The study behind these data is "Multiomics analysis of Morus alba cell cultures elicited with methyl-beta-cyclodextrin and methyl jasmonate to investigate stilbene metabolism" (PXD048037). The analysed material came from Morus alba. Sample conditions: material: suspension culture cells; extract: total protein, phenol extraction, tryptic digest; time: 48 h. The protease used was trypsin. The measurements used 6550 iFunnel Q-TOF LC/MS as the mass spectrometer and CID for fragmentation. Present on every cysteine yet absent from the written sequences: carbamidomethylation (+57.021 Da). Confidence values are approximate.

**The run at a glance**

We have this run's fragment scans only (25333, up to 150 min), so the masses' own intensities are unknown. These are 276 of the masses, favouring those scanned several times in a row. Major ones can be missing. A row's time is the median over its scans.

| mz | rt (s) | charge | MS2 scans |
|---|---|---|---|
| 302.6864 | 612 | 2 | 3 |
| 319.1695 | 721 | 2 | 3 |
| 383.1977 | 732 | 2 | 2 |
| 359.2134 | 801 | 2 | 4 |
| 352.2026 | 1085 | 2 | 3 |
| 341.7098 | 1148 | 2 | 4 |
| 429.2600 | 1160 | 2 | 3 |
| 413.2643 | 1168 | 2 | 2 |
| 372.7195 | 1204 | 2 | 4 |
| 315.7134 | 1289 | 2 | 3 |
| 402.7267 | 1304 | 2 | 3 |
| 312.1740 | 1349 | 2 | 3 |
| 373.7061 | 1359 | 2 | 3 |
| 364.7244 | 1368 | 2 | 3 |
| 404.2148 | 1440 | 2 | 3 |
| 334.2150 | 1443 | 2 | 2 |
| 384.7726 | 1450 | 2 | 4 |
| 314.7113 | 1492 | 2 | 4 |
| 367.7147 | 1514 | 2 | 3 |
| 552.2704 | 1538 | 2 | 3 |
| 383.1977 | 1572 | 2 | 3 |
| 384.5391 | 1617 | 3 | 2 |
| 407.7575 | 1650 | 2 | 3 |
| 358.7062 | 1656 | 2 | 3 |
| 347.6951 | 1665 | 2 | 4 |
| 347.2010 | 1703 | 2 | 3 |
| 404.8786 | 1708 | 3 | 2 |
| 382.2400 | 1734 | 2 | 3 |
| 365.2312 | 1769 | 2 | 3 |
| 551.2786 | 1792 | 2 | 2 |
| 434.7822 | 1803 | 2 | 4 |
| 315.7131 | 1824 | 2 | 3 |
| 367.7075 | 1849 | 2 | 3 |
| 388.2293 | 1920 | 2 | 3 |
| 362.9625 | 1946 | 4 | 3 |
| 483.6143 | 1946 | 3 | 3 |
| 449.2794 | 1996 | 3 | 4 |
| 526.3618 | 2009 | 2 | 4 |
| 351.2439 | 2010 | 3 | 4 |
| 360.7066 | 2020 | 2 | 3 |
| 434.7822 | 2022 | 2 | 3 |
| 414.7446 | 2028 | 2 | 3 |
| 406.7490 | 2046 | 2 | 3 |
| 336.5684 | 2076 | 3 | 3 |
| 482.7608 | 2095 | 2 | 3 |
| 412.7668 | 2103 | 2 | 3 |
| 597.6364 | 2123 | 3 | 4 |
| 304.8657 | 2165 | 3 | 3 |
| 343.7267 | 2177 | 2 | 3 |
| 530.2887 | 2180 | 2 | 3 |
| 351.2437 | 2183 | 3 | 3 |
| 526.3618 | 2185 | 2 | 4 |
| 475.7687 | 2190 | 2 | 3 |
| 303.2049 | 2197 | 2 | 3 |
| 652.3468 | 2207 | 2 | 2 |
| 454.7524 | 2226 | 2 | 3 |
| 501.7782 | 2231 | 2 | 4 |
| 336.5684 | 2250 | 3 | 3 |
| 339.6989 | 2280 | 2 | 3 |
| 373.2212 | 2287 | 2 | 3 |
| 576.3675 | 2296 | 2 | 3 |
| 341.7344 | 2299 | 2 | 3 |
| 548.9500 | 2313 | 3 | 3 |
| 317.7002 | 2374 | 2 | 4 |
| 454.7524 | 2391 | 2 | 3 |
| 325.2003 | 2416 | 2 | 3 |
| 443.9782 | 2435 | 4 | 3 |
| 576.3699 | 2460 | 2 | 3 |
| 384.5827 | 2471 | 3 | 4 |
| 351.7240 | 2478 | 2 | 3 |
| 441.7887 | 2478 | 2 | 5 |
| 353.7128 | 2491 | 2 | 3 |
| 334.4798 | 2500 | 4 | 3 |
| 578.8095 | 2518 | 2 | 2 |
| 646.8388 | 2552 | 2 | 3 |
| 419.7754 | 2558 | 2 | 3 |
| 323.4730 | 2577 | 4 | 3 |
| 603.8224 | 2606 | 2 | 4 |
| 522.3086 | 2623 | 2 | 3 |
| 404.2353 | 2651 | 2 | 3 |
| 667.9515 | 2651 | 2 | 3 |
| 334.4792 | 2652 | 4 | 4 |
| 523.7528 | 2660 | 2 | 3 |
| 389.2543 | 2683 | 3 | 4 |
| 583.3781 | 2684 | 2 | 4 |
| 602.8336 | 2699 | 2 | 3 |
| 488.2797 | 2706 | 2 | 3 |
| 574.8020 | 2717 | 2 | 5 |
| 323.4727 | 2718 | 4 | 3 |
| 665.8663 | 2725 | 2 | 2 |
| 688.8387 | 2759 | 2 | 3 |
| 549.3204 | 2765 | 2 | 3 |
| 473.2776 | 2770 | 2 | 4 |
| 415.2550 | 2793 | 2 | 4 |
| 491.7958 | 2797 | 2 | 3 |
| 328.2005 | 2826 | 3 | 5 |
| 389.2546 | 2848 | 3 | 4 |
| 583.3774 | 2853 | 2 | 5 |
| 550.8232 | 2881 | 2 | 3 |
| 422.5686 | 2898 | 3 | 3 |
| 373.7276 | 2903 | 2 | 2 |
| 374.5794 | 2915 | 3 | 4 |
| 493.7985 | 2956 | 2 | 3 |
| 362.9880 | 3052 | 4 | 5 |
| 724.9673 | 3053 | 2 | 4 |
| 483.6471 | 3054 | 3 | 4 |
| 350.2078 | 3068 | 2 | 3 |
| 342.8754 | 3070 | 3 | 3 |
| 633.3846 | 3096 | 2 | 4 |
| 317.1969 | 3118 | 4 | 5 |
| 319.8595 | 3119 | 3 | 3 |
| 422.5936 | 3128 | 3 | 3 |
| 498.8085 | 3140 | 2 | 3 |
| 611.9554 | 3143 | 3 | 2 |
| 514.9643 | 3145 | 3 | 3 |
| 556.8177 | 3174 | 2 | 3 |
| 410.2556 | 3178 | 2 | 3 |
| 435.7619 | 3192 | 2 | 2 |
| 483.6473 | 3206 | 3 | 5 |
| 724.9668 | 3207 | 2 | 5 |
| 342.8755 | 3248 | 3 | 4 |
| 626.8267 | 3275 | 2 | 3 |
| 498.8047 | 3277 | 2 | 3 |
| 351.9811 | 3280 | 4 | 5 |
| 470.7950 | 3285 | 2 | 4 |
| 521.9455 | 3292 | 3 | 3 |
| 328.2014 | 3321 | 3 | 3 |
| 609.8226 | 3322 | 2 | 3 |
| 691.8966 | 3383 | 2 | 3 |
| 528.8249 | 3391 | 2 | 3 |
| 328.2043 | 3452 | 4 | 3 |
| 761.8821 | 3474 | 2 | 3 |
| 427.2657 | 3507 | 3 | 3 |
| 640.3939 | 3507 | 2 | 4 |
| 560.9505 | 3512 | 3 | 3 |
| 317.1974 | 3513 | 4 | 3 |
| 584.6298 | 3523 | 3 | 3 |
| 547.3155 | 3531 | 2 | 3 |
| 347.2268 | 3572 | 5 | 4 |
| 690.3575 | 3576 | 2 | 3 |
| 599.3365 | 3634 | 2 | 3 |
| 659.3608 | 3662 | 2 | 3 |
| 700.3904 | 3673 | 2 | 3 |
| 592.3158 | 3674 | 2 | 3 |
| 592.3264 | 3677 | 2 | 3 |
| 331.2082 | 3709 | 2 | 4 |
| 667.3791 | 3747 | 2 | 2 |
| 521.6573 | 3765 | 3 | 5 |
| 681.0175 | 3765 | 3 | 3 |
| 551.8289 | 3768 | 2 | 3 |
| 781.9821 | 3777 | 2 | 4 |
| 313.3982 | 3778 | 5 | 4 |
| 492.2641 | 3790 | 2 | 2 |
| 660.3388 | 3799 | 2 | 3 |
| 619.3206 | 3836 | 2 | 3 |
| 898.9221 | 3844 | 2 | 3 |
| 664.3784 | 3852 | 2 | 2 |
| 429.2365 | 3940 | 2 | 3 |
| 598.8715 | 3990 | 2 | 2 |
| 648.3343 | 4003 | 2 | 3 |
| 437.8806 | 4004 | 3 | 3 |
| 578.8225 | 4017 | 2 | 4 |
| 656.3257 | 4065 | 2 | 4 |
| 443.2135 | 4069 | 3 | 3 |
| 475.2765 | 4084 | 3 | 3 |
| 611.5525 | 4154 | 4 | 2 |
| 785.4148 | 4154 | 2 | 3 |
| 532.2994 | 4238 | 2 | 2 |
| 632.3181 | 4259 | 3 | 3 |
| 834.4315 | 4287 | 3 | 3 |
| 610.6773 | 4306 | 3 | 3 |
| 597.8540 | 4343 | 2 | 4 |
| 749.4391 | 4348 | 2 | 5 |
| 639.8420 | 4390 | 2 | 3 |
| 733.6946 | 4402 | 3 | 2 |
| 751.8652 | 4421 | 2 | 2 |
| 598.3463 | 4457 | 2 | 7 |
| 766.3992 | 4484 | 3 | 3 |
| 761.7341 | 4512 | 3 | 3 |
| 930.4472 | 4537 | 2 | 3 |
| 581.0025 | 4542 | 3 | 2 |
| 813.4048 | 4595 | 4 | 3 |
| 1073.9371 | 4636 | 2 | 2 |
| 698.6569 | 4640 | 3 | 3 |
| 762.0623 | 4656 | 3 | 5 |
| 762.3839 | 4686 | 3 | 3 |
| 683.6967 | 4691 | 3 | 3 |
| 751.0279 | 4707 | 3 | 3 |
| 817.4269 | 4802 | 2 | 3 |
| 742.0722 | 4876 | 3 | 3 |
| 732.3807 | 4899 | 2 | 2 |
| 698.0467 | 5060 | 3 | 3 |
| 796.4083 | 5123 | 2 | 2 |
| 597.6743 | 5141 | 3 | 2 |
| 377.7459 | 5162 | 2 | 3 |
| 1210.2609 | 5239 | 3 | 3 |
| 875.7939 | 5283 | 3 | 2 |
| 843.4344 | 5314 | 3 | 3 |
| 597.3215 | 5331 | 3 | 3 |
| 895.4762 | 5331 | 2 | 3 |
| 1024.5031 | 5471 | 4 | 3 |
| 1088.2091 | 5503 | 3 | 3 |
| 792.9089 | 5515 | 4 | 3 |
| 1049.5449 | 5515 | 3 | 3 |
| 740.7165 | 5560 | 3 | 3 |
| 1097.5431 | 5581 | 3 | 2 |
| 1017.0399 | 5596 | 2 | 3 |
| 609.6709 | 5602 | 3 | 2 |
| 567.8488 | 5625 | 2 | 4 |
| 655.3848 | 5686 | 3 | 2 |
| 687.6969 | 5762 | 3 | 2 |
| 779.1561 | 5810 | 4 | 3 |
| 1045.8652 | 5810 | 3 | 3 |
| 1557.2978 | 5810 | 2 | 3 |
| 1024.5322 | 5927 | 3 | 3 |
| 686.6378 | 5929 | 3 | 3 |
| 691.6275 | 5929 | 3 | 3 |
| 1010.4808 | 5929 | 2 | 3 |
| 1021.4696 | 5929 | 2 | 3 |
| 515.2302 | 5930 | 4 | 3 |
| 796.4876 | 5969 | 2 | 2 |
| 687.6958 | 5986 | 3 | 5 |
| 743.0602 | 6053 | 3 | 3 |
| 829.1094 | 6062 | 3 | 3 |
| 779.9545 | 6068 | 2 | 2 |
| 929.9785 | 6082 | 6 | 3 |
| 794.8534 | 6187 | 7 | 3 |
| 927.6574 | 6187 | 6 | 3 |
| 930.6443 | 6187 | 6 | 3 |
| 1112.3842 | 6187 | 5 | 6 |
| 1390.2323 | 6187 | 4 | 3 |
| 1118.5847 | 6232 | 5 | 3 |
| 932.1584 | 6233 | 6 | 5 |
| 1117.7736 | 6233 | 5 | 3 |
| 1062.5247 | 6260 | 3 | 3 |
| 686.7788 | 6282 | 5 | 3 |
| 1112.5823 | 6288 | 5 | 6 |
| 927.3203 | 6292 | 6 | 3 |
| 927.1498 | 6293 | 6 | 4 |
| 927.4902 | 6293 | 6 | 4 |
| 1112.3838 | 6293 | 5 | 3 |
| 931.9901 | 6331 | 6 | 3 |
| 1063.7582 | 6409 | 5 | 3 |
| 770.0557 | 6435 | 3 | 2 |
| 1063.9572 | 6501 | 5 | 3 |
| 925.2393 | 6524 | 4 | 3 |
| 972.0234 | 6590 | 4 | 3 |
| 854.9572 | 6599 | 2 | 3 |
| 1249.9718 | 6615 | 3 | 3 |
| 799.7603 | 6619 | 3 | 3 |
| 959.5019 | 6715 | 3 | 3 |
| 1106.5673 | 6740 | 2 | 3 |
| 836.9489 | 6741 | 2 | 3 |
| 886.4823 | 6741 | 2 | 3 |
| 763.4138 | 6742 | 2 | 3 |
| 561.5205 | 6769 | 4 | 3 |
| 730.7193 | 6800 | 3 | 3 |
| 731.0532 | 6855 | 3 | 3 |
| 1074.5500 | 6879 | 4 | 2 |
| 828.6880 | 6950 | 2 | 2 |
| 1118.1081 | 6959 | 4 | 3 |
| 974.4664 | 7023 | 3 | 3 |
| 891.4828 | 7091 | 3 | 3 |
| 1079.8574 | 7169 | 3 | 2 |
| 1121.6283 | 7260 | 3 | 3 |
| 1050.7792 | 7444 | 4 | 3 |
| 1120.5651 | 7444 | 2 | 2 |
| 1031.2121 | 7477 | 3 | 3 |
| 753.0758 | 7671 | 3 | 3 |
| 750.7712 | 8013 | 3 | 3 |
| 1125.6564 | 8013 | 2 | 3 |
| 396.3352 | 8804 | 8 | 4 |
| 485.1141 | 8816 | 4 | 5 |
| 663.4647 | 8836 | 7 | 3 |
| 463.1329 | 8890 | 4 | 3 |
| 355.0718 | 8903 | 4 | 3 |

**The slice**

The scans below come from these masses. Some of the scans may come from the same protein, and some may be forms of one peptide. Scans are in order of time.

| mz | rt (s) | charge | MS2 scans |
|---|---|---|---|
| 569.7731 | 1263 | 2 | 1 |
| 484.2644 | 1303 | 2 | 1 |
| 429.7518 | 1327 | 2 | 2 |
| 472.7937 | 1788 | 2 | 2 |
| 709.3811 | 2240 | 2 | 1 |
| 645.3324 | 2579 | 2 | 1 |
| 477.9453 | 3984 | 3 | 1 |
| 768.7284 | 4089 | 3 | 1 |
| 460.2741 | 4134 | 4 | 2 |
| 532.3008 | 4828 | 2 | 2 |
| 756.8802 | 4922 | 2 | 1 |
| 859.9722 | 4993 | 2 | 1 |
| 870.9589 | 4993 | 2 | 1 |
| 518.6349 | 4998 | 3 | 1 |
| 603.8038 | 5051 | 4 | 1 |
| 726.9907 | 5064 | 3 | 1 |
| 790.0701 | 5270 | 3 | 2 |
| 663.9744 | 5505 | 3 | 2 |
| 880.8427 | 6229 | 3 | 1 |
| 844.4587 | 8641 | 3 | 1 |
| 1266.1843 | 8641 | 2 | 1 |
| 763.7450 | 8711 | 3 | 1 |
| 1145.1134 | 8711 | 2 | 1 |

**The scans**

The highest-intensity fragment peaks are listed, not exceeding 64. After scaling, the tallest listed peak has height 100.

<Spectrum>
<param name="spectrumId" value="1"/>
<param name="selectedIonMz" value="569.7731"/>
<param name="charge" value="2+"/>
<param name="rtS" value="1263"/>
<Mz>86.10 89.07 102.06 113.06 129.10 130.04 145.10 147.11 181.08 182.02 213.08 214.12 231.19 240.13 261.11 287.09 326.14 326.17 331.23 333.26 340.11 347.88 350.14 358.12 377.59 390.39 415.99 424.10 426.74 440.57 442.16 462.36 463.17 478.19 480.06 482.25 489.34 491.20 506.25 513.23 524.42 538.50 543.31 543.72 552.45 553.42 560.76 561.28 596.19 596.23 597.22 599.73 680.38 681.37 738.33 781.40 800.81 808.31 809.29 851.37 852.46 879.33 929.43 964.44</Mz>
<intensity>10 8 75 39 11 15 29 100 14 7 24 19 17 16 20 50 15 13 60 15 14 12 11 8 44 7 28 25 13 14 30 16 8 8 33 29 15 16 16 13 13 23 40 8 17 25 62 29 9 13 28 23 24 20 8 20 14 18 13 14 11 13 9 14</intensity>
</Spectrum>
Interpretation: [Formyl]-EEATHPDALK (75%)
Peaks accounted for: 86.10: imm. L/I | 102.06: imm. E | 147.11: y1 | 287.09: b2 | 331.23: y3 | 340.11: b3-H2O | 358.12: b3 | 426.74: y8(2+) | 482.25: y9-H2O(2+) | 543.31: y5 | 560.76: prec-H2O(2+) | 596.23: b5 | 680.38: y6 | 808.31: b7 | 852.46: y8 | 879.33: b8

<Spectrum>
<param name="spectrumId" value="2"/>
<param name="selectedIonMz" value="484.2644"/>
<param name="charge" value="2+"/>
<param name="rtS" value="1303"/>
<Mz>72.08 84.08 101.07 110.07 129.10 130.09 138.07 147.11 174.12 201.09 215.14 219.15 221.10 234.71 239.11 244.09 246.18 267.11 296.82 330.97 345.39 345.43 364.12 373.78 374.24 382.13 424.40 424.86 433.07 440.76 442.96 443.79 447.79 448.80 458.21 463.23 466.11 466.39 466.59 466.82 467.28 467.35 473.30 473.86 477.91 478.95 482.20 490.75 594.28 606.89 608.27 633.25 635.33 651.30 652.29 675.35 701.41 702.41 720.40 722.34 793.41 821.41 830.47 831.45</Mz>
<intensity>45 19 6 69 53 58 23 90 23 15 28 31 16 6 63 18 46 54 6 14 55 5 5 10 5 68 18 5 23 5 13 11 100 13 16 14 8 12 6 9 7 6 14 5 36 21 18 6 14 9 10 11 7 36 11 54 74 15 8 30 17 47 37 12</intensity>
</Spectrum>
Interpretation: HEDIVGAVK (99%)
Peaks accounted for: 72.08: imm. V | 110.07: imm. H | 129.10: y1-H2O | 130.09: y1-NH3 | 147.11: y1 | 239.11: a2 | 246.18: y2 | 267.11: b2 | 364.12: b3-H2O | 374.24: y4 | 382.13: b3 | 473.30: y5 | 594.28: b5 | 651.30: b6 | 701.41: y7 | 722.34: b7 | 821.41: b8 | 830.47: y8

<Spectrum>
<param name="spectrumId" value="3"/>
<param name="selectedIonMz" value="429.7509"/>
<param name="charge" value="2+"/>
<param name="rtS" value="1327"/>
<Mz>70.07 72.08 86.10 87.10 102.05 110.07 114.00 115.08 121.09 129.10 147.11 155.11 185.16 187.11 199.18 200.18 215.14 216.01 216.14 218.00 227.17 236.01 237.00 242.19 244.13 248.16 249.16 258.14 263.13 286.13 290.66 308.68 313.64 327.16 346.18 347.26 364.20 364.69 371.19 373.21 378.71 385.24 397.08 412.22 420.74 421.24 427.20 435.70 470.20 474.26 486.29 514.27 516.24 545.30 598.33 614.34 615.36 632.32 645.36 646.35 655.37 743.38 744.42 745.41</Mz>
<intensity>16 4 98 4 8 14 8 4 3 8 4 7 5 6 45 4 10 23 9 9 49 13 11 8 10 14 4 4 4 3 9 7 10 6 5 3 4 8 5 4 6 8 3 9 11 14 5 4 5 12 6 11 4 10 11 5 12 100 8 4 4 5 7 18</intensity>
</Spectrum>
Interpretation: ILSAPETK (95%)
Peaks accounted for: 70.07: imm. P | 86.10: imm. L/I | 87.10: imm. L/I iso1 | 129.10: y1-H2O | 147.11: y1 | 199.18: a2 | 227.17: b2 | 248.16: y2 | 364.69: y7-NH3(2+) | 373.21: y7(2+) | 385.24: b4 | 420.74: prec-H2O(2+) | 421.24: prec-NH3(2+) | 474.26: y4 | 545.30: y5 | 632.32: y6 | 745.41: y7

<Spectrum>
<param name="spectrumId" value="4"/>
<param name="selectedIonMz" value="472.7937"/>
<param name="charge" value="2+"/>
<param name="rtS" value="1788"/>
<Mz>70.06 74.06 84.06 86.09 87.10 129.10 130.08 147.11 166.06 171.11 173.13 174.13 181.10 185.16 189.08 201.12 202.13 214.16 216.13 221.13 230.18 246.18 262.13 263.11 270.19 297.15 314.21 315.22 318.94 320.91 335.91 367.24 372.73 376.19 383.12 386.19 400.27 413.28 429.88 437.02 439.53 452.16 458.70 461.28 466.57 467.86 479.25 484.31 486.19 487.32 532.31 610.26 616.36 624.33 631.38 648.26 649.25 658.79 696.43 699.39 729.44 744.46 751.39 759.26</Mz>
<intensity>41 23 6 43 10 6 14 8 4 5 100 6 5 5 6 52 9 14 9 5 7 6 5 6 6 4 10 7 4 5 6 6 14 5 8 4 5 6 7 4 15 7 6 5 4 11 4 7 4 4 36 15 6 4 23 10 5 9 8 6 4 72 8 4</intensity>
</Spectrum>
Interpretation: TVIVASGAVK (99%)
Peaks accounted for: 74.06: a1 | 86.09: imm. L/I | 130.08: y1-NH3 | 147.11: y1 | 171.11: int. VA | 173.13: a2 | 201.12: b2 | 246.18: y2 | 314.21: b3 | 413.28: b4 | 461.28: y5 | 484.31: b5 | 532.31: y6 | 631.38: y7 | 699.39: b8 | 744.46: y8

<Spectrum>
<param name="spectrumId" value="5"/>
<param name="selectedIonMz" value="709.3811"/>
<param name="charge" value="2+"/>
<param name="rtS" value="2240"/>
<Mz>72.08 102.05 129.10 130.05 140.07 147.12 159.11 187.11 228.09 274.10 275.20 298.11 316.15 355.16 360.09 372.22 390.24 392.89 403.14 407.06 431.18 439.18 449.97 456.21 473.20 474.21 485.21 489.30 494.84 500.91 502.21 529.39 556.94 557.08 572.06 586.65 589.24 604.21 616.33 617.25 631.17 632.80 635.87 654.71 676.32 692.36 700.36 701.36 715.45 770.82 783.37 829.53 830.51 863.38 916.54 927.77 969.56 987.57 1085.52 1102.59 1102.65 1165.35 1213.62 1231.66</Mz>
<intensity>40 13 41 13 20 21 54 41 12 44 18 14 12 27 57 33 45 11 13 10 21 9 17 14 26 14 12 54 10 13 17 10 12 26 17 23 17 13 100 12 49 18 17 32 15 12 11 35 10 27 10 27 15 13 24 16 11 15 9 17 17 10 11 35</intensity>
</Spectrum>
Interpretation: SVEDASNLIVDKK (99%)
Peaks accounted for: 72.08: imm. V | 129.10: y1-H2O | 147.12: y1 | 159.11: a2 | 187.11: b2 | 275.20: y2 | 316.15: b3 | 372.22: y3-H2O | 390.24: y3 | 403.14: int. EDAS | 431.18: b4 | 489.30: y4 | 502.21: b5 | 589.24: b6 | 616.33: y11(2+) | 700.36: prec-H2O(2+) | 916.54: y8 | 969.56: y9-H2O | 987.57: y9 | 1102.59: y10 | 1213.62: y11-H2O | 1231.66: y11

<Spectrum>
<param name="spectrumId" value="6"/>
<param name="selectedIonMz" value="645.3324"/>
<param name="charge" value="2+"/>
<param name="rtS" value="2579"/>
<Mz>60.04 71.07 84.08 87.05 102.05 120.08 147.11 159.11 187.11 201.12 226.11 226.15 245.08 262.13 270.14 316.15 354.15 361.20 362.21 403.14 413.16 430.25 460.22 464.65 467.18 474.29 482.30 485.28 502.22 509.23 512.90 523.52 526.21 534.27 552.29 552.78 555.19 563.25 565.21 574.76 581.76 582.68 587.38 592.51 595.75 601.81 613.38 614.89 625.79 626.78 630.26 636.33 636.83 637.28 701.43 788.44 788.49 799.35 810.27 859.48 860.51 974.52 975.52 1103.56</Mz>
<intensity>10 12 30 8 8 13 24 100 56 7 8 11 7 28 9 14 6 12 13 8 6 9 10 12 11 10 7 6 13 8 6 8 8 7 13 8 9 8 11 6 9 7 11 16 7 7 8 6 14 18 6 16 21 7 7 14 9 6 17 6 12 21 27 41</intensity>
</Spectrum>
Against scan 5, the neutral mass is about 128.10 Da lighter. The peaks in common include scan 5's b2, b3, b5 and y1. Shifted by that mass: that scan's y4 to 361.20 (y3 here), y8 to 788.44 (y7 here), y9 to 859.48 (y8 here), y10 to 974.52 (y9 here), y11 to 1103.56 (y10 here).
Interpretation: SVEDASNLIVDK (99%)
Peaks accounted for: 60.04: a1 | 147.11: y1 | 159.11: a2 | 187.11: b2 | 245.08: int. ED | 316.15: b3 | 361.20: y3 | 403.14: int. EDAS | 413.16: b4-H2O | 430.25: y8(2+) | 474.29: y4 | 502.22: b5 | 552.29: y10(2+) | 587.38: y5 | 601.81: y11(2+) | 636.33: prec-H2O(2+) | 636.83: prec-NH3(2+) | 701.43: y6 | 788.44: y7 | 799.35: b8-NH3 | 859.48: y8 | 974.52: y9 | 1103.56: y10

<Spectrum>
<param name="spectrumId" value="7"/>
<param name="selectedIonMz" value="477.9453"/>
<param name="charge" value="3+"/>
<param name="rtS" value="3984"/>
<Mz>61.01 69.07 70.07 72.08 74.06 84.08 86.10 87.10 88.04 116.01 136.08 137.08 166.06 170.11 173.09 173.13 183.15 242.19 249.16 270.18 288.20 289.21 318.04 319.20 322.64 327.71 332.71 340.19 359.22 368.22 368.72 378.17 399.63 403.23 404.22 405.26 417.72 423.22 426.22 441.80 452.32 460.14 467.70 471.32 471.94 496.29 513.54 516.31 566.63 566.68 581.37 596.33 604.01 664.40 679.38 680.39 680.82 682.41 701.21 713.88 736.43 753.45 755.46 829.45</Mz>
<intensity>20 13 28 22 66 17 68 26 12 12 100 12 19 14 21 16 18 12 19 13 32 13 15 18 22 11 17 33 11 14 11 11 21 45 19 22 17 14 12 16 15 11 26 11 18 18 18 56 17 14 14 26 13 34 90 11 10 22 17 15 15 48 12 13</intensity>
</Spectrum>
Interpretation: KLPLETAYLDIR (99%)
Peaks accounted for: 70.07: imm. P | 74.06: imm. T | 84.08: imm. K-NH3 | 86.10: imm. L/I | 88.04: imm. D | 136.08: imm. Y | 242.19: b2 | 288.20: y2 | 332.71: b6-H2O(2+) | 340.19: y5(2+) | 368.22: b7-H2O(2+) | 368.72: b7-NH3(2+) | 403.23: y3 | 417.72: y7-NH3(2+) | 452.32: b4 | 471.94: prec-H2O(3+) | 516.31: y4 | 581.37: b5 | 664.40: b6-H2O | 679.38: y5 | 682.41: b6 | 736.43: b7-NH3 | 753.45: b7

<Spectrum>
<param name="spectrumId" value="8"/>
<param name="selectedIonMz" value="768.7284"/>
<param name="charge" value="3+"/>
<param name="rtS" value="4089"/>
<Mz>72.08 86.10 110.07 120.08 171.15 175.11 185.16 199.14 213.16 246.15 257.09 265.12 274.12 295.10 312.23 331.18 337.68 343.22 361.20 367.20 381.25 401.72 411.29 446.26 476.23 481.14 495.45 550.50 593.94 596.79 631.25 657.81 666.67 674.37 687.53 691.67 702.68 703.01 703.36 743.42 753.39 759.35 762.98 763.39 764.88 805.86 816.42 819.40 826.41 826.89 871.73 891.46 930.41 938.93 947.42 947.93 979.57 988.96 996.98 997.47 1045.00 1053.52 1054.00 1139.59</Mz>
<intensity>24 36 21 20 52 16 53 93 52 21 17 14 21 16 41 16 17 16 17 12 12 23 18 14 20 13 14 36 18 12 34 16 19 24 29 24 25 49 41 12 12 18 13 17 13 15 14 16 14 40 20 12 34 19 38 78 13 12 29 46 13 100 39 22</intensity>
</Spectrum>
Interpretation: VVLVNQDSFYHNLTGEELAR (90%)
Peaks accounted for: 72.08: imm. V | 86.10: imm. L/I | 110.07: imm. H | 171.15: a2 | 199.14: b2 | 246.15: y2 | 312.23: b3 | 337.68: y6(2+) | 411.29: b4 | 702.68: y18(3+) | 703.01: y18(3+) iso1 | 826.41: y14(2+) | 938.93: y16-NH3(2+) | 947.42: y16(2+) | 947.93: y16(2+) iso1 | 996.98: y17(2+) | 1045.00: y18-NH3(2+) | 1053.52: y18(2+) | 1139.59: y10

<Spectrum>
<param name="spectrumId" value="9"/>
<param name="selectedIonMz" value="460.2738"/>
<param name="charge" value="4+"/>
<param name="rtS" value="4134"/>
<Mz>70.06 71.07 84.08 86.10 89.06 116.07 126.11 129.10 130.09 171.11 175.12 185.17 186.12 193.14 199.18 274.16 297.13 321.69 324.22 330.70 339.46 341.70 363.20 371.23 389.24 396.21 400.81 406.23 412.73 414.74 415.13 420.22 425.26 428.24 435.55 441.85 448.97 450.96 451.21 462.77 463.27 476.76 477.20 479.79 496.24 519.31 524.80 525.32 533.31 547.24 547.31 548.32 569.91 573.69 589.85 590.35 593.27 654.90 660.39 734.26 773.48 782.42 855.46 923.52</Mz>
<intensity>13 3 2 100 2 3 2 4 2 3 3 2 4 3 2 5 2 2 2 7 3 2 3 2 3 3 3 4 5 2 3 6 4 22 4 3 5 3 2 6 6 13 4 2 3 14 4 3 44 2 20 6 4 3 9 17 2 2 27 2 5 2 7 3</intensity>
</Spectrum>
Interpretation: RKAEQELPLILSAELK (90%)
Peaks accounted for: 70.06: imm. P | 86.10: imm. L/I | 129.10: y1-H2O | 130.09: y1-NH3 | 186.12: y3-H2O(2+) | 274.16: y5(2+) | 321.69: y6-H2O(2+) | 330.70: y6(2+) | 371.23: y3-H2O | 428.24: b7(2+) | 476.76: b8(2+) | 533.31: b9(2+) | 547.31: y5 | 589.85: b10(2+) | 660.39: y6 | 773.48: y7 | 855.46: b7

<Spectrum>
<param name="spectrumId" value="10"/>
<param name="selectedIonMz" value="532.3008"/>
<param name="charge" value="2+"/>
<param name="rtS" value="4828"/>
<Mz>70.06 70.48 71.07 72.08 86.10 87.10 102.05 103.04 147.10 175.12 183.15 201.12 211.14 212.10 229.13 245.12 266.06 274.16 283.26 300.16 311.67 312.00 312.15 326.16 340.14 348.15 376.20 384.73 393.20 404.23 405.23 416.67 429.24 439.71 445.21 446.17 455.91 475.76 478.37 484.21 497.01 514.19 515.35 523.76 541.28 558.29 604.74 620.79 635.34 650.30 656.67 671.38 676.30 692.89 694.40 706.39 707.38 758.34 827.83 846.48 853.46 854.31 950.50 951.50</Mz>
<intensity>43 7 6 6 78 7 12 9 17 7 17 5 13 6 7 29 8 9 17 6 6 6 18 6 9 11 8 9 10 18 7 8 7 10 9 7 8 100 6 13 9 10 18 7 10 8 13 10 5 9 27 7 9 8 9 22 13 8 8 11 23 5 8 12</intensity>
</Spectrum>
Interpretation: IPFAELFAR (99%)
Peaks accounted for: 70.06: imm. P | 71.07: imm. P iso1 | 86.10: imm. L/I | 87.10: imm. L/I iso1 | 102.05: imm. E | 175.12: y1 | 183.15: a2 | 211.14: b2 | 229.13: y2-NH3 | 245.12: int. PF | 348.15: int. FAE | 376.20: y3-NH3 | 429.24: b4 | 445.21: int. PFAE | 475.76: y8(2+) | 558.29: b5 | 635.34: y5 | 671.38: b6 | 706.39: y6 | 853.46: y7 | 950.50: y8

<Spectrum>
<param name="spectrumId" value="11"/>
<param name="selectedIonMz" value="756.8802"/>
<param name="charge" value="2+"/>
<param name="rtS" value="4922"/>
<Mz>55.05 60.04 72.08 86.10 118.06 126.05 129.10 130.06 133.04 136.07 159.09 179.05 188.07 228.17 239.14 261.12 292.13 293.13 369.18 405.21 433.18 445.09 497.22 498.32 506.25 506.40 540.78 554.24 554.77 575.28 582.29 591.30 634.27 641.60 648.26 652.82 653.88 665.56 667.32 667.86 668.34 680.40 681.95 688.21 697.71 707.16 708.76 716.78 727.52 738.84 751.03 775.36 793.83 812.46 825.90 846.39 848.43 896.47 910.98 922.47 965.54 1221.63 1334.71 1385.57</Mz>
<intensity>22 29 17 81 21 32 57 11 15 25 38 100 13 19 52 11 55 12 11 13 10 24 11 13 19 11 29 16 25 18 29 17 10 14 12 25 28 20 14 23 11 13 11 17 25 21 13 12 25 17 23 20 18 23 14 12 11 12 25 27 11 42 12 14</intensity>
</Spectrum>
Interpretation: VKDPYGYVWLIC (50%)
Peaks accounted for: 72.08: imm. V | 86.10: imm. L/I | 136.07: imm. Y | 159.09: imm. W | 179.05: y1 | 228.17: b2 | 292.13: y2 | 405.21: y3 | 554.77: b9(2+) | 591.30: y4 | 667.86: b11(2+) | 922.47: b8 | 1221.63: b10 | 1334.71: b11

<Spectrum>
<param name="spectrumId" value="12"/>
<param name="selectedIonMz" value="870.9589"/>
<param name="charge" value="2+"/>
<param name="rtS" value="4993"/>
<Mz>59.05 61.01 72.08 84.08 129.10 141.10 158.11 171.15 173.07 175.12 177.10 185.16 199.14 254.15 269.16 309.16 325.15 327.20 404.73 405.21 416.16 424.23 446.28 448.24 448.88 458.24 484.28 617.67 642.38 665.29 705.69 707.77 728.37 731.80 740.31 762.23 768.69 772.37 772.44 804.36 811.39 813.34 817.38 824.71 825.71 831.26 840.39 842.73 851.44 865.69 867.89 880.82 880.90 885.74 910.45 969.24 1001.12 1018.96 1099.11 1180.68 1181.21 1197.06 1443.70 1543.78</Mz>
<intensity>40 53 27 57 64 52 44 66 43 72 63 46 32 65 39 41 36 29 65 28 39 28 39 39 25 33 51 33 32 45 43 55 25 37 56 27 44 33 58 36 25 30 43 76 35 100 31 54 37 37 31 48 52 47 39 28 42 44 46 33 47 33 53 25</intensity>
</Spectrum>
Interpretation: VVVADTLQEIVFNSGK and a sodium ion in place of a proton (+21.982 Da), position not fixed by the fragments (30%)
Peaks accounted for: 72.08: imm. V | 171.15: a2 | 199.14: b2 | 405.21: y4 | 458.24: y8(2+) | 484.28: b5 | 1443.70: y13

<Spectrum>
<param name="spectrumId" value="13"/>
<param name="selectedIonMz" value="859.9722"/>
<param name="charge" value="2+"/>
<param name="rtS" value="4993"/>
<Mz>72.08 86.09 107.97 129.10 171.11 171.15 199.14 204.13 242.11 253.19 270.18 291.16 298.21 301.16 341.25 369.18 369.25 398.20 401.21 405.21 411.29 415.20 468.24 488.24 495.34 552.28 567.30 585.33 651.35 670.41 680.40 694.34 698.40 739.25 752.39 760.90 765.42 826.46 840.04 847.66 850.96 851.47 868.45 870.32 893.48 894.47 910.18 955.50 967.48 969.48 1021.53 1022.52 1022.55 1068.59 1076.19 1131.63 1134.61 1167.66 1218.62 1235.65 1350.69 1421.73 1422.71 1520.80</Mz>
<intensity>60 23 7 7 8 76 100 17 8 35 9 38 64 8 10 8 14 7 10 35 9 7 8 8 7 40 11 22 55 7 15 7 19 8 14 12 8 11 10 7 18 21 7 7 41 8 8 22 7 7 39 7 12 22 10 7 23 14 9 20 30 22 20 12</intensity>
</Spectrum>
Interpretation: VVVADTLQEIVFNSGK (99%)
Peaks accounted for: 72.08: imm. V | 86.09: imm. L/I | 129.10: y1-H2O | 171.15: a2 | 199.14: b2 | 204.13: y2 | 270.18: int. VVA | 291.16: y3 | 298.21: b3 | 341.25: a4 | 369.25: b4 | 405.21: y4 | 552.28: y5 | 567.30: b6-H2O | 585.33: b6 | 651.35: y6 | 670.41: a7 | 680.40: b7-H2O | 698.40: b7 | 752.39: y14-NH3(2+) | 760.90: y14(2+) | 826.46: b8 | 850.96: prec-H2O(2+) | 851.47: prec-NH3(2+) | 893.48: y8 | 955.50: b9 | 1021.53: y9 | 1068.59: b10 | 1134.61: y10 | 1167.66: b11 | 1218.62: y11-NH3 | 1235.65: y11 | 1350.69: y12 | 1421.73: y13 | 1520.80: y14

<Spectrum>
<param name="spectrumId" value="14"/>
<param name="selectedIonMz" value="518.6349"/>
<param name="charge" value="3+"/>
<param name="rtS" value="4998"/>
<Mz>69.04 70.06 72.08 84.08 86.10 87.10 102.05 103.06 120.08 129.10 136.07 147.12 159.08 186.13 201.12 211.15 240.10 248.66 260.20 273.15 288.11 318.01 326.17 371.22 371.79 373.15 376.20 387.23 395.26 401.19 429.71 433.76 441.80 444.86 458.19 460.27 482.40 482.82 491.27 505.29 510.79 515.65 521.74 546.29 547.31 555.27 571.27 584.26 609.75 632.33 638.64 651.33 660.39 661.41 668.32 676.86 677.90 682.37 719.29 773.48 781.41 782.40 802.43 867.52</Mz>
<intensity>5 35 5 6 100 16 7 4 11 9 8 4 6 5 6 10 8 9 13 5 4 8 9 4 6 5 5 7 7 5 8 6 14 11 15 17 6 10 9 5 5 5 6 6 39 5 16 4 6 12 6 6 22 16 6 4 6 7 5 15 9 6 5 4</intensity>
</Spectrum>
Compared with scan 9, this peptide measures about 284.18 Da lighter. Shared peaks include that scan's y5, y6 and y7. Shifted by that mass: that scan's b7 to 571.27 (b5 here).
Interpretation: AEQELPLILSAELK (99%)
Peaks accounted for: 70.06: imm. P | 86.10: imm. L/I | 87.10: imm. L/I iso1 | 129.10: y1-H2O | 159.08: int. SA | 211.15: int. LP | 260.20: y2 | 371.22: y3-H2O | 458.19: b4 | 460.27: y4 | 547.31: y5 | 571.27: b5 | 660.39: y6 | 668.32: b6 | 773.48: y7 | 781.41: b7

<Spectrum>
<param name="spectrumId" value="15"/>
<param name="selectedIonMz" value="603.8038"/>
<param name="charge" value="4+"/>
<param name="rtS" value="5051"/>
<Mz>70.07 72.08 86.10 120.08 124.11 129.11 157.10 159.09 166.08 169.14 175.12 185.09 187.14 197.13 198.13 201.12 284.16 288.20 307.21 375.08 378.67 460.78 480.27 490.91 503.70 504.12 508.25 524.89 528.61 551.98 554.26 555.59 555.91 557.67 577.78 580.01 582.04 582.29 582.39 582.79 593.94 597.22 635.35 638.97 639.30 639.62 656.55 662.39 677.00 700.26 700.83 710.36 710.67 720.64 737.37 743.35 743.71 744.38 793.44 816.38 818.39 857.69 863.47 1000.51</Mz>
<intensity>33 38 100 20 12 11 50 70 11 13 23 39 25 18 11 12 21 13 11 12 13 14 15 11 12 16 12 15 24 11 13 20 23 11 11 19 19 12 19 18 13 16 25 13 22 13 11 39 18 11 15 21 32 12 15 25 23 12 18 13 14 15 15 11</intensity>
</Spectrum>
Interpretation: SPVTICGDIHGQFHDLAELFR (90%)
Peaks accounted for: 70.07: imm. P | 72.08: imm. V | 86.10: imm. L/I | 120.08: imm. F | 129.11: imm. R | 157.10: a2 | 175.12: y1 | 185.09: b2 | 284.16: b3 | 480.27: b5-H2O | 555.59: b15(3+) | 582.04: y20(4+) | 582.29: y20(4+) iso1 | 635.35: y5 | 638.97: y16(3+) | 639.30: y16(3+) iso1 | 863.47: y7 | 1000.51: y8

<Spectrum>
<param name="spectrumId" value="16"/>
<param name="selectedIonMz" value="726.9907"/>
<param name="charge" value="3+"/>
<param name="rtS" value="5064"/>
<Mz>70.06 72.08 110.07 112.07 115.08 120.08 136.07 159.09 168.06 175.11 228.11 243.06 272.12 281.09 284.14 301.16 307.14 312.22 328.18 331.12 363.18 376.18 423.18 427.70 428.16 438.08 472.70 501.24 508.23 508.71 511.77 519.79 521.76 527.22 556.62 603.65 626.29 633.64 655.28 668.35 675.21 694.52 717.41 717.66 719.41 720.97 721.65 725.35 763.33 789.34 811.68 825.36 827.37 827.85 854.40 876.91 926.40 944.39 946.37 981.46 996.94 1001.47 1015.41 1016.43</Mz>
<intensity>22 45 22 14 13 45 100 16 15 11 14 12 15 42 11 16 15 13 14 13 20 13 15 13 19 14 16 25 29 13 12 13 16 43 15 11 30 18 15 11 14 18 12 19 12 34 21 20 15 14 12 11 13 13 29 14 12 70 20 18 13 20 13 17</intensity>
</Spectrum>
Interpretation: [Formyl]-HDFVVVEFYAPWCGHCK (70%)
Peaks accounted for: 70.06: imm. P | 72.08: imm. V | 110.07: imm. H | 120.08: imm. F | 136.07: imm. Y | 159.09: imm. W | 281.09: b2 | 284.14: int. PW | 307.14: y2 | 363.18: b6(2+) | 376.18: int. VEF | 427.70: b7(2+) | 428.16: b3 | 472.70: y7(2+) | 501.24: b8(2+) | 527.22: b4 | 626.29: b5 | 720.97: prec-H2O(3+) | 725.35: b6 | 854.40: b7 | 944.39: y7 | 1001.47: b8 | 1015.41: y8

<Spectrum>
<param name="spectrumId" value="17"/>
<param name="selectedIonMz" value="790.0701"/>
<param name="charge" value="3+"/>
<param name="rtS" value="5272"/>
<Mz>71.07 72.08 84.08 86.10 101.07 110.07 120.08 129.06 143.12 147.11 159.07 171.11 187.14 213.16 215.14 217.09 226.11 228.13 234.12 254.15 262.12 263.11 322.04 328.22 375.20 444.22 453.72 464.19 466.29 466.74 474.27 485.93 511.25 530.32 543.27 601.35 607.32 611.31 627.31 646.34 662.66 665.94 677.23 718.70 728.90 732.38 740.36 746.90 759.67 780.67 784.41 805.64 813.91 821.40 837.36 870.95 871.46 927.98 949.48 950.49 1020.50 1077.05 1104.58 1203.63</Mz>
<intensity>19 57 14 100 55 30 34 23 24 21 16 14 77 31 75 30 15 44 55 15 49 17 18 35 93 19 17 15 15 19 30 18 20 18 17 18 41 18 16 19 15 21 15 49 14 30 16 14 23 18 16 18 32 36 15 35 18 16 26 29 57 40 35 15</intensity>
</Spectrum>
Interpretation: TLLGENLYPLVDQLEHENAAK with an M+1 precursor (40%)
Peaks accounted for: 72.08: imm. V | 86.10: imm. L/I | 101.07: imm. Q | 110.07: imm. H | 147.11: y1 | 187.14: a2 | 215.14: b2 | 328.22: b3 | 511.25: y9-H2O(2+) | 611.31: b6-NH3 | 627.31: y11(2+) | 732.38: y13(2+) | 813.91: y14(2+) | 1020.50: y18(2+) | 1077.05: y19(2+)

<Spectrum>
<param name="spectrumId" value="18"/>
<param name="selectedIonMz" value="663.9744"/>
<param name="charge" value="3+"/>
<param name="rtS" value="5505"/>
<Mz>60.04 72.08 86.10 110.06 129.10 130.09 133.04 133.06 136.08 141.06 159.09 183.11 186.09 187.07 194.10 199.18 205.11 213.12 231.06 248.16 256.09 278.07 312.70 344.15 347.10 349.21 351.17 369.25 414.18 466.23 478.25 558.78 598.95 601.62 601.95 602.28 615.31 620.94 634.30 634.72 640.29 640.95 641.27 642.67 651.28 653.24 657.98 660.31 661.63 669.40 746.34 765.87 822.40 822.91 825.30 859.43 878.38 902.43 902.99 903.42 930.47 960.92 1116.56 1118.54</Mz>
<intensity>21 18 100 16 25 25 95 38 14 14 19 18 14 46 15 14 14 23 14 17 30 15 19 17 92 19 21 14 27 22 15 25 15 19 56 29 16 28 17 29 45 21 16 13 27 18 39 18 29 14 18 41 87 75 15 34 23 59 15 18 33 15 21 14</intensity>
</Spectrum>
Interpretation: ADCLDDLAWAIMHETTK (99%)
Peaks accounted for: 86.10: imm. L/I | 130.09: y1-NH3 | 187.07: b2 | 248.16: y2 | 344.15: int. LDD | 347.10: b3 | 349.21: y3 | 478.25: y4 | 558.78: y9(2+) | 601.95: y15(3+) | 615.31: y5 | 640.29: y16(3+) | 657.98: prec-H2O(3+) | 746.34: y6 | 765.87: y13(2+) | 822.40: y14(2+) | 859.43: y7 | 902.43: y15(2+) | 930.47: y8 | 1116.56: y9

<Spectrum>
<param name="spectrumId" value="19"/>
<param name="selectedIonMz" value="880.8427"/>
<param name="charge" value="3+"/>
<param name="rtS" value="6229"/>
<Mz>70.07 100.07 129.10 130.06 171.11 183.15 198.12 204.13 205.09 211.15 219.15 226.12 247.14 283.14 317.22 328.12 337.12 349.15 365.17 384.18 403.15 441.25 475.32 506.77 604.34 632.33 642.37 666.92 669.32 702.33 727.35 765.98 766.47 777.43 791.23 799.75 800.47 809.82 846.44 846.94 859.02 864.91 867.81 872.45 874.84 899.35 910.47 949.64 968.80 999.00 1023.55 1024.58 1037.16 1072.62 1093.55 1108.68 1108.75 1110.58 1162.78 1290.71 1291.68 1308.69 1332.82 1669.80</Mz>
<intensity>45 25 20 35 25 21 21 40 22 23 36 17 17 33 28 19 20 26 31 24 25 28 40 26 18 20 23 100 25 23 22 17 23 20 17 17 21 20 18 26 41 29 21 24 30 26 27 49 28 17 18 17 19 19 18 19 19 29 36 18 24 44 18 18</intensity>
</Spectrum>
Interpretation: FVNDLHALISPTPQGTPLPLVLLGK (90%)
Peaks accounted for: 70.07: imm. P | 129.10: y1-H2O | 204.13: y2 | 219.15: a2 | 283.14: int. PQG | 317.22: y3 | 475.32: y9(2+) | 666.92: y13(2+) | 765.98: y15(2+) | 800.47: y16-H2O(2+) | 846.44: b16(2+) | 846.94: b16(2+) iso1 | 874.84: prec-H2O(3+) | 910.47: b8 | 949.64: y9 | 1023.55: b9 | 1110.58: b10 | 1290.71: b12-H2O | 1291.68: b12-NH3 | 1308.69: b12 | 1332.82: y13

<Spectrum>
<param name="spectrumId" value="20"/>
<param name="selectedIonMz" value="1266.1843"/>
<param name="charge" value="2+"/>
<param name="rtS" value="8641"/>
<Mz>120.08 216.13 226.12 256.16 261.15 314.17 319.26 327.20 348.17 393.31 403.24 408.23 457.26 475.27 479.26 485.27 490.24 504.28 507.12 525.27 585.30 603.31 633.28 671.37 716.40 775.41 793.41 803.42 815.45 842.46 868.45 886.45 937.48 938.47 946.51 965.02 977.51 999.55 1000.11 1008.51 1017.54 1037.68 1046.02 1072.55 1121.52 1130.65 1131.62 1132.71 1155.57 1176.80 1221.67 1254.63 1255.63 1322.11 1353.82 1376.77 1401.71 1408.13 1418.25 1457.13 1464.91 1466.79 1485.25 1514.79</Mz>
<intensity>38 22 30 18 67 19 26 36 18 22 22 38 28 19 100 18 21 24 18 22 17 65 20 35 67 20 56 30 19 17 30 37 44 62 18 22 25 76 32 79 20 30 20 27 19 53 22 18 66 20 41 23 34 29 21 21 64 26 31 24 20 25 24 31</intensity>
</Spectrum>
Interpretation: AALAEFISTLIFVFAGSGSGIAFNK (99%)
Peaks accounted for: 120.08: imm. F | 256.16: b3 | 261.15: y2 | 314.17: int. LAE | 327.20: b4 | 408.23: y3 | 479.26: y4 | 585.30: b6-H2O | 603.31: b6 | 716.40: b7 | 775.41: y8-H2O | 793.41: y8 | 803.42: b8 | 886.45: b9-H2O | 937.48: y10 | 965.02: y19(2+) | 999.55: b10-H2O | 1008.51: y11 | 1017.54: b10 | 1130.65: b11 | 1155.57: y12 | 1221.67: y24-H2O(2+) | 1254.63: y13 | 1255.63: y13 iso1 | 1376.77: b13 | 1401.71: y14 | 1514.79: y15

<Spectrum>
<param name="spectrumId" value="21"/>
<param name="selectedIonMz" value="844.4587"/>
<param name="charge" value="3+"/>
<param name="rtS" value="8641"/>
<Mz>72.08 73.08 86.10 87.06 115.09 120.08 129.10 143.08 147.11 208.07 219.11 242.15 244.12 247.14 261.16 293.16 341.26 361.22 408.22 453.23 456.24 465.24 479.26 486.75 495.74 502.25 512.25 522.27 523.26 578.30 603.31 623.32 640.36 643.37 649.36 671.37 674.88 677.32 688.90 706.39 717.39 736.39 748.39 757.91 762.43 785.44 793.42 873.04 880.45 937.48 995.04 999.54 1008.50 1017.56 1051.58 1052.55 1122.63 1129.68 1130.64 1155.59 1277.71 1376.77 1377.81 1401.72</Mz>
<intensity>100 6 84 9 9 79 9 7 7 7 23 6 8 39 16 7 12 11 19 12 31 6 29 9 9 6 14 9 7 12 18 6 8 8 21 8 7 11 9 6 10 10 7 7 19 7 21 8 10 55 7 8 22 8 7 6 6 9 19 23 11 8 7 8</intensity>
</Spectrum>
The same neutral mass as scan 20, in a different charge state and at about the same time. Shared peaks include that scan's y2, y3, y4, y8, y10, y11, y12 and y14.
Interpretation: AALAEFISTLIFVFAGSGSGIAFNK (99%)
Peaks accounted for: 72.08: imm. V | 73.08: imm. V iso1 | 86.10: imm. L/I | 87.06: imm. N | 115.09: a2 | 120.08: imm. F | 129.10: y1-H2O | 143.08: b2 | 242.15: int. GIA | 247.14: int. FV | 261.16: y2 | 408.22: y3 | 456.24: b5 | 479.26: y4 | 578.30: y12(2+) | 603.31: b6 | 649.36: y6 | 736.39: y7 | 757.91: y15(2+) | 793.42: y8 | 880.45: y9 | 937.48: y10 | 999.54: b10-H2O | 1008.50: y11 | 1017.56: b10 | 1130.64: b11 | 1155.59: y12 | 1277.71: b12 | 1376.77: b13 | 1401.72: y14

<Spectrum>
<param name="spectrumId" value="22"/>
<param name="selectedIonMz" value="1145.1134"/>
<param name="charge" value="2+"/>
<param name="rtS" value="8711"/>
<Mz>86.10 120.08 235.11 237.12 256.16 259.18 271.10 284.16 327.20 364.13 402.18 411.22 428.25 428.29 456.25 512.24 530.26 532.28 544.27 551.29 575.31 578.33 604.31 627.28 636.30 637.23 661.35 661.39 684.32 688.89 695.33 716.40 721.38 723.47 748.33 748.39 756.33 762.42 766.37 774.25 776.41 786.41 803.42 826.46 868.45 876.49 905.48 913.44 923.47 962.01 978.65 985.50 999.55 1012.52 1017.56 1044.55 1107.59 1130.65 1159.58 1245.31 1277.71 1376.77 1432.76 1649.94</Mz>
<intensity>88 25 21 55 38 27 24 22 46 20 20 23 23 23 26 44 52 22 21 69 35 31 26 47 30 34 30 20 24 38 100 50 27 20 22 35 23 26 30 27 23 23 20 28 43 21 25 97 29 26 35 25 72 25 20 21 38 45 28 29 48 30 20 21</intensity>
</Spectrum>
Against scan 20, the neutral mass is about 242.14 Da lighter. Shared peaks include that scan's b3, b4, b7, b8, b10, b11 and b13. Moved by the same mass: scan 20's y4 to 237.12 (y2 here), y10 to 695.33 (y8 here), y11 to 766.37 (y9 here), y12 to 913.44 (y10 here), y14 to 1159.58 (y12 here).
Interpretation: AALAEFISTLIFVFAGSGSGIAF (99%)
Peaks accounted for: 86.10: imm. L/I | 120.08: imm. F | 237.12: y2 | 256.16: b3 | 327.20: b4 | 428.25: a5 | 456.25: b5 | 551.29: y6 | 695.33: y8 | 716.40: b7 | 766.37: y9 | 803.42: b8 | 913.44: y10 | 999.55: b10-H2O | 1012.52: y11 | 1017.56: b10 | 1130.65: b11 | 1159.58: y12 | 1277.71: b12 | 1376.77: b13

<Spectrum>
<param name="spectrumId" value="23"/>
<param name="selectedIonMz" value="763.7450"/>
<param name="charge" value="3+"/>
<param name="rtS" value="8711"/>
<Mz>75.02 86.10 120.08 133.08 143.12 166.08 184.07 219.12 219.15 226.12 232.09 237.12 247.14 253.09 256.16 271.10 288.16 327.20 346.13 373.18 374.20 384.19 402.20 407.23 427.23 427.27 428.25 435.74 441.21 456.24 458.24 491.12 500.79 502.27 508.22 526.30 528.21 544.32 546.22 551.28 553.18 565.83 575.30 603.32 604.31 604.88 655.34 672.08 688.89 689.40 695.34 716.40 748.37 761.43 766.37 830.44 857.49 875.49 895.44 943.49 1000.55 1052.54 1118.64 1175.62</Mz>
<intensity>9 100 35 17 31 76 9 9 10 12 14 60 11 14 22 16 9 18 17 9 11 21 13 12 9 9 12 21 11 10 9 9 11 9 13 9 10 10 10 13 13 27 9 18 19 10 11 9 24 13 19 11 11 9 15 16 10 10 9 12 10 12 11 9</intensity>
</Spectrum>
Same neutral mass as scan 22, at another charge and at about the same time. Shared peaks include scan 22's b3, b4, b5, b7, y2, y6, y8 and y9.
Interpretation: AALAEFISTLIFVFAGSGSGIAF (99%)
Peaks accounted for: 86.10: imm. L/I | 120.08: imm. F | 166.08: y1 | 237.12: y2 | 256.16: b3 | 327.20: b4 | 407.23: y4 | 428.25: a5 | 456.24: b5 | 551.28: y6 | 603.32: b6 | 695.34: y8 | 716.40: b7 | 748.37: y9-H2O | 766.37: y9 | 895.44: y10-H2O

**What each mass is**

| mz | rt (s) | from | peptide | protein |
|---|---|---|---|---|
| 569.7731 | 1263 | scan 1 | [Formyl]-EEATHPDALK (uncertain) | Aquaporin TIP1-1 (W9RIV2), if the peptide is right |
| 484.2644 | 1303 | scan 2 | HEDIVGAVK | mitochondrial processing peptidase (W9QID6) |
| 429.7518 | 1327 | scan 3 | ILSAPETK | mitochondrial processing peptidase (W9QID6) |
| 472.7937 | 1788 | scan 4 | TVIVASGAVK | mitochondrial processing peptidase (W9QID6) |
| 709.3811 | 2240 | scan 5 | SVEDASNLIVDKK | Protein disulfide-isomerase (W9R743) |
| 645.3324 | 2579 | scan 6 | SVEDASNLIVDK | Protein disulfide-isomerase (W9R743) |
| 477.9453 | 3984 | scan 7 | KLPLETAYLDIR | Methylthioribose-1-phosphate isomerase (W9QSI1) |
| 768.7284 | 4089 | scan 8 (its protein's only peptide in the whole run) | VVLVNQDSFYHNLTGEELAR | uridine/cytidine kinase (W9RM57) (rests on one peptide) |
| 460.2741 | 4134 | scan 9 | RKAEQELPLILSAELK | VOC domain-containing protein (W9RDZ4) |
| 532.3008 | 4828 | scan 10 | IPFAELFAR | mitochondrial processing peptidase (W9QID6) |
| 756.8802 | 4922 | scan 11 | VKDPYGYVWLIC (uncertain) | VOC domain-containing protein (W9RDZ4), if the peptide is right |
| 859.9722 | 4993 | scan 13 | VVVADTLQEIVFNSGK | Protein disulfide-isomerase (W9R743) |
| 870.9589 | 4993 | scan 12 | VVVADTLQEIVFNSGK with a sodium ion in place of a proton (+21.982 Da) (unlocalised) (only a guess) | Protein disulfide-isomerase (W9R743), if the peptide is right |
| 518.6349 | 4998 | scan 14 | AEQELPLILSAELK | VOC domain-containing protein (W9RDZ4) |
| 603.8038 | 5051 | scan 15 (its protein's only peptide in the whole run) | SPVTICGDIHGQFHDLAELFR | Serine/threonine-protein phosphatase (W9REL2) (rests on one peptide) |
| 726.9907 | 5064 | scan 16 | [Formyl]-HDFVVVEFYAPWCGHCK (uncertain) | Protein disulfide-isomerase (W9R743), if the peptide is right |
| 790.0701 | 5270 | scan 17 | TLLGENLYPLVDQLEHENAAK with an M+1 precursor (only a guess) | Polyadenylate-binding protein (W9QTQ3), if the peptide is right |
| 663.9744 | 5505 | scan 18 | ADCLDDLAWAIMHETTK | mitochondrial processing peptidase (W9QID6) |
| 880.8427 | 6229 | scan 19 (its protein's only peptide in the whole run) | FVNDLHALISPTPQGTPLPLVLLGK | Peroxisomal membrane protein 11C (W9QYS0) (rests on one peptide) |
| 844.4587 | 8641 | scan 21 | AALAEFISTLIFVFAGSGSGIAFNK | Aquaporin TIP1-1 (W9RIV2) |
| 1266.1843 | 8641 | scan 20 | AALAEFISTLIFVFAGSGSGIAFNK | Aquaporin TIP1-1 (W9RIV2) |
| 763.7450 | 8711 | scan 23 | AALAEFISTLIFVFAGSGSGIAF | Aquaporin TIP1-1 (W9RIV2) |
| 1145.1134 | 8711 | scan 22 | AALAEFISTLIFVFAGSGSGIAF | Aquaporin TIP1-1 (W9RIV2) |

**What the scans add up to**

- Scans 2, 3, 4, 10 and 18: 5 peptides of mitochondrial processing peptidase (L484_021009, W9QID6, Morus notabilis). These scans cover residues 94-101, 282-300, 416-432 and 478-486 of its 534 residues.
- Scans 5, 6 and 13: 3 peptides of Protein disulfide-isomerase (L484_013361, W9R743, Morus notabilis). These scans cover residues 148-160 and 377-392 of its 502 residues. Scans 12 and 16 may belong here too.
- Scans 9 and 14: 2 peptides of VOC domain-containing protein (L484_015849, W9RDZ4, Morus notabilis). These scans cover residues 58-73 of its 164 residues. Scan 11 may belong here too.
- Scans 20, 21, 22 and 23: 2 peptides of Aquaporin TIP1-1 (L484_022578, W9RIV2, Morus notabilis). These scans cover residues 22-46 of its 251 residues. Scan 1 may belong here too.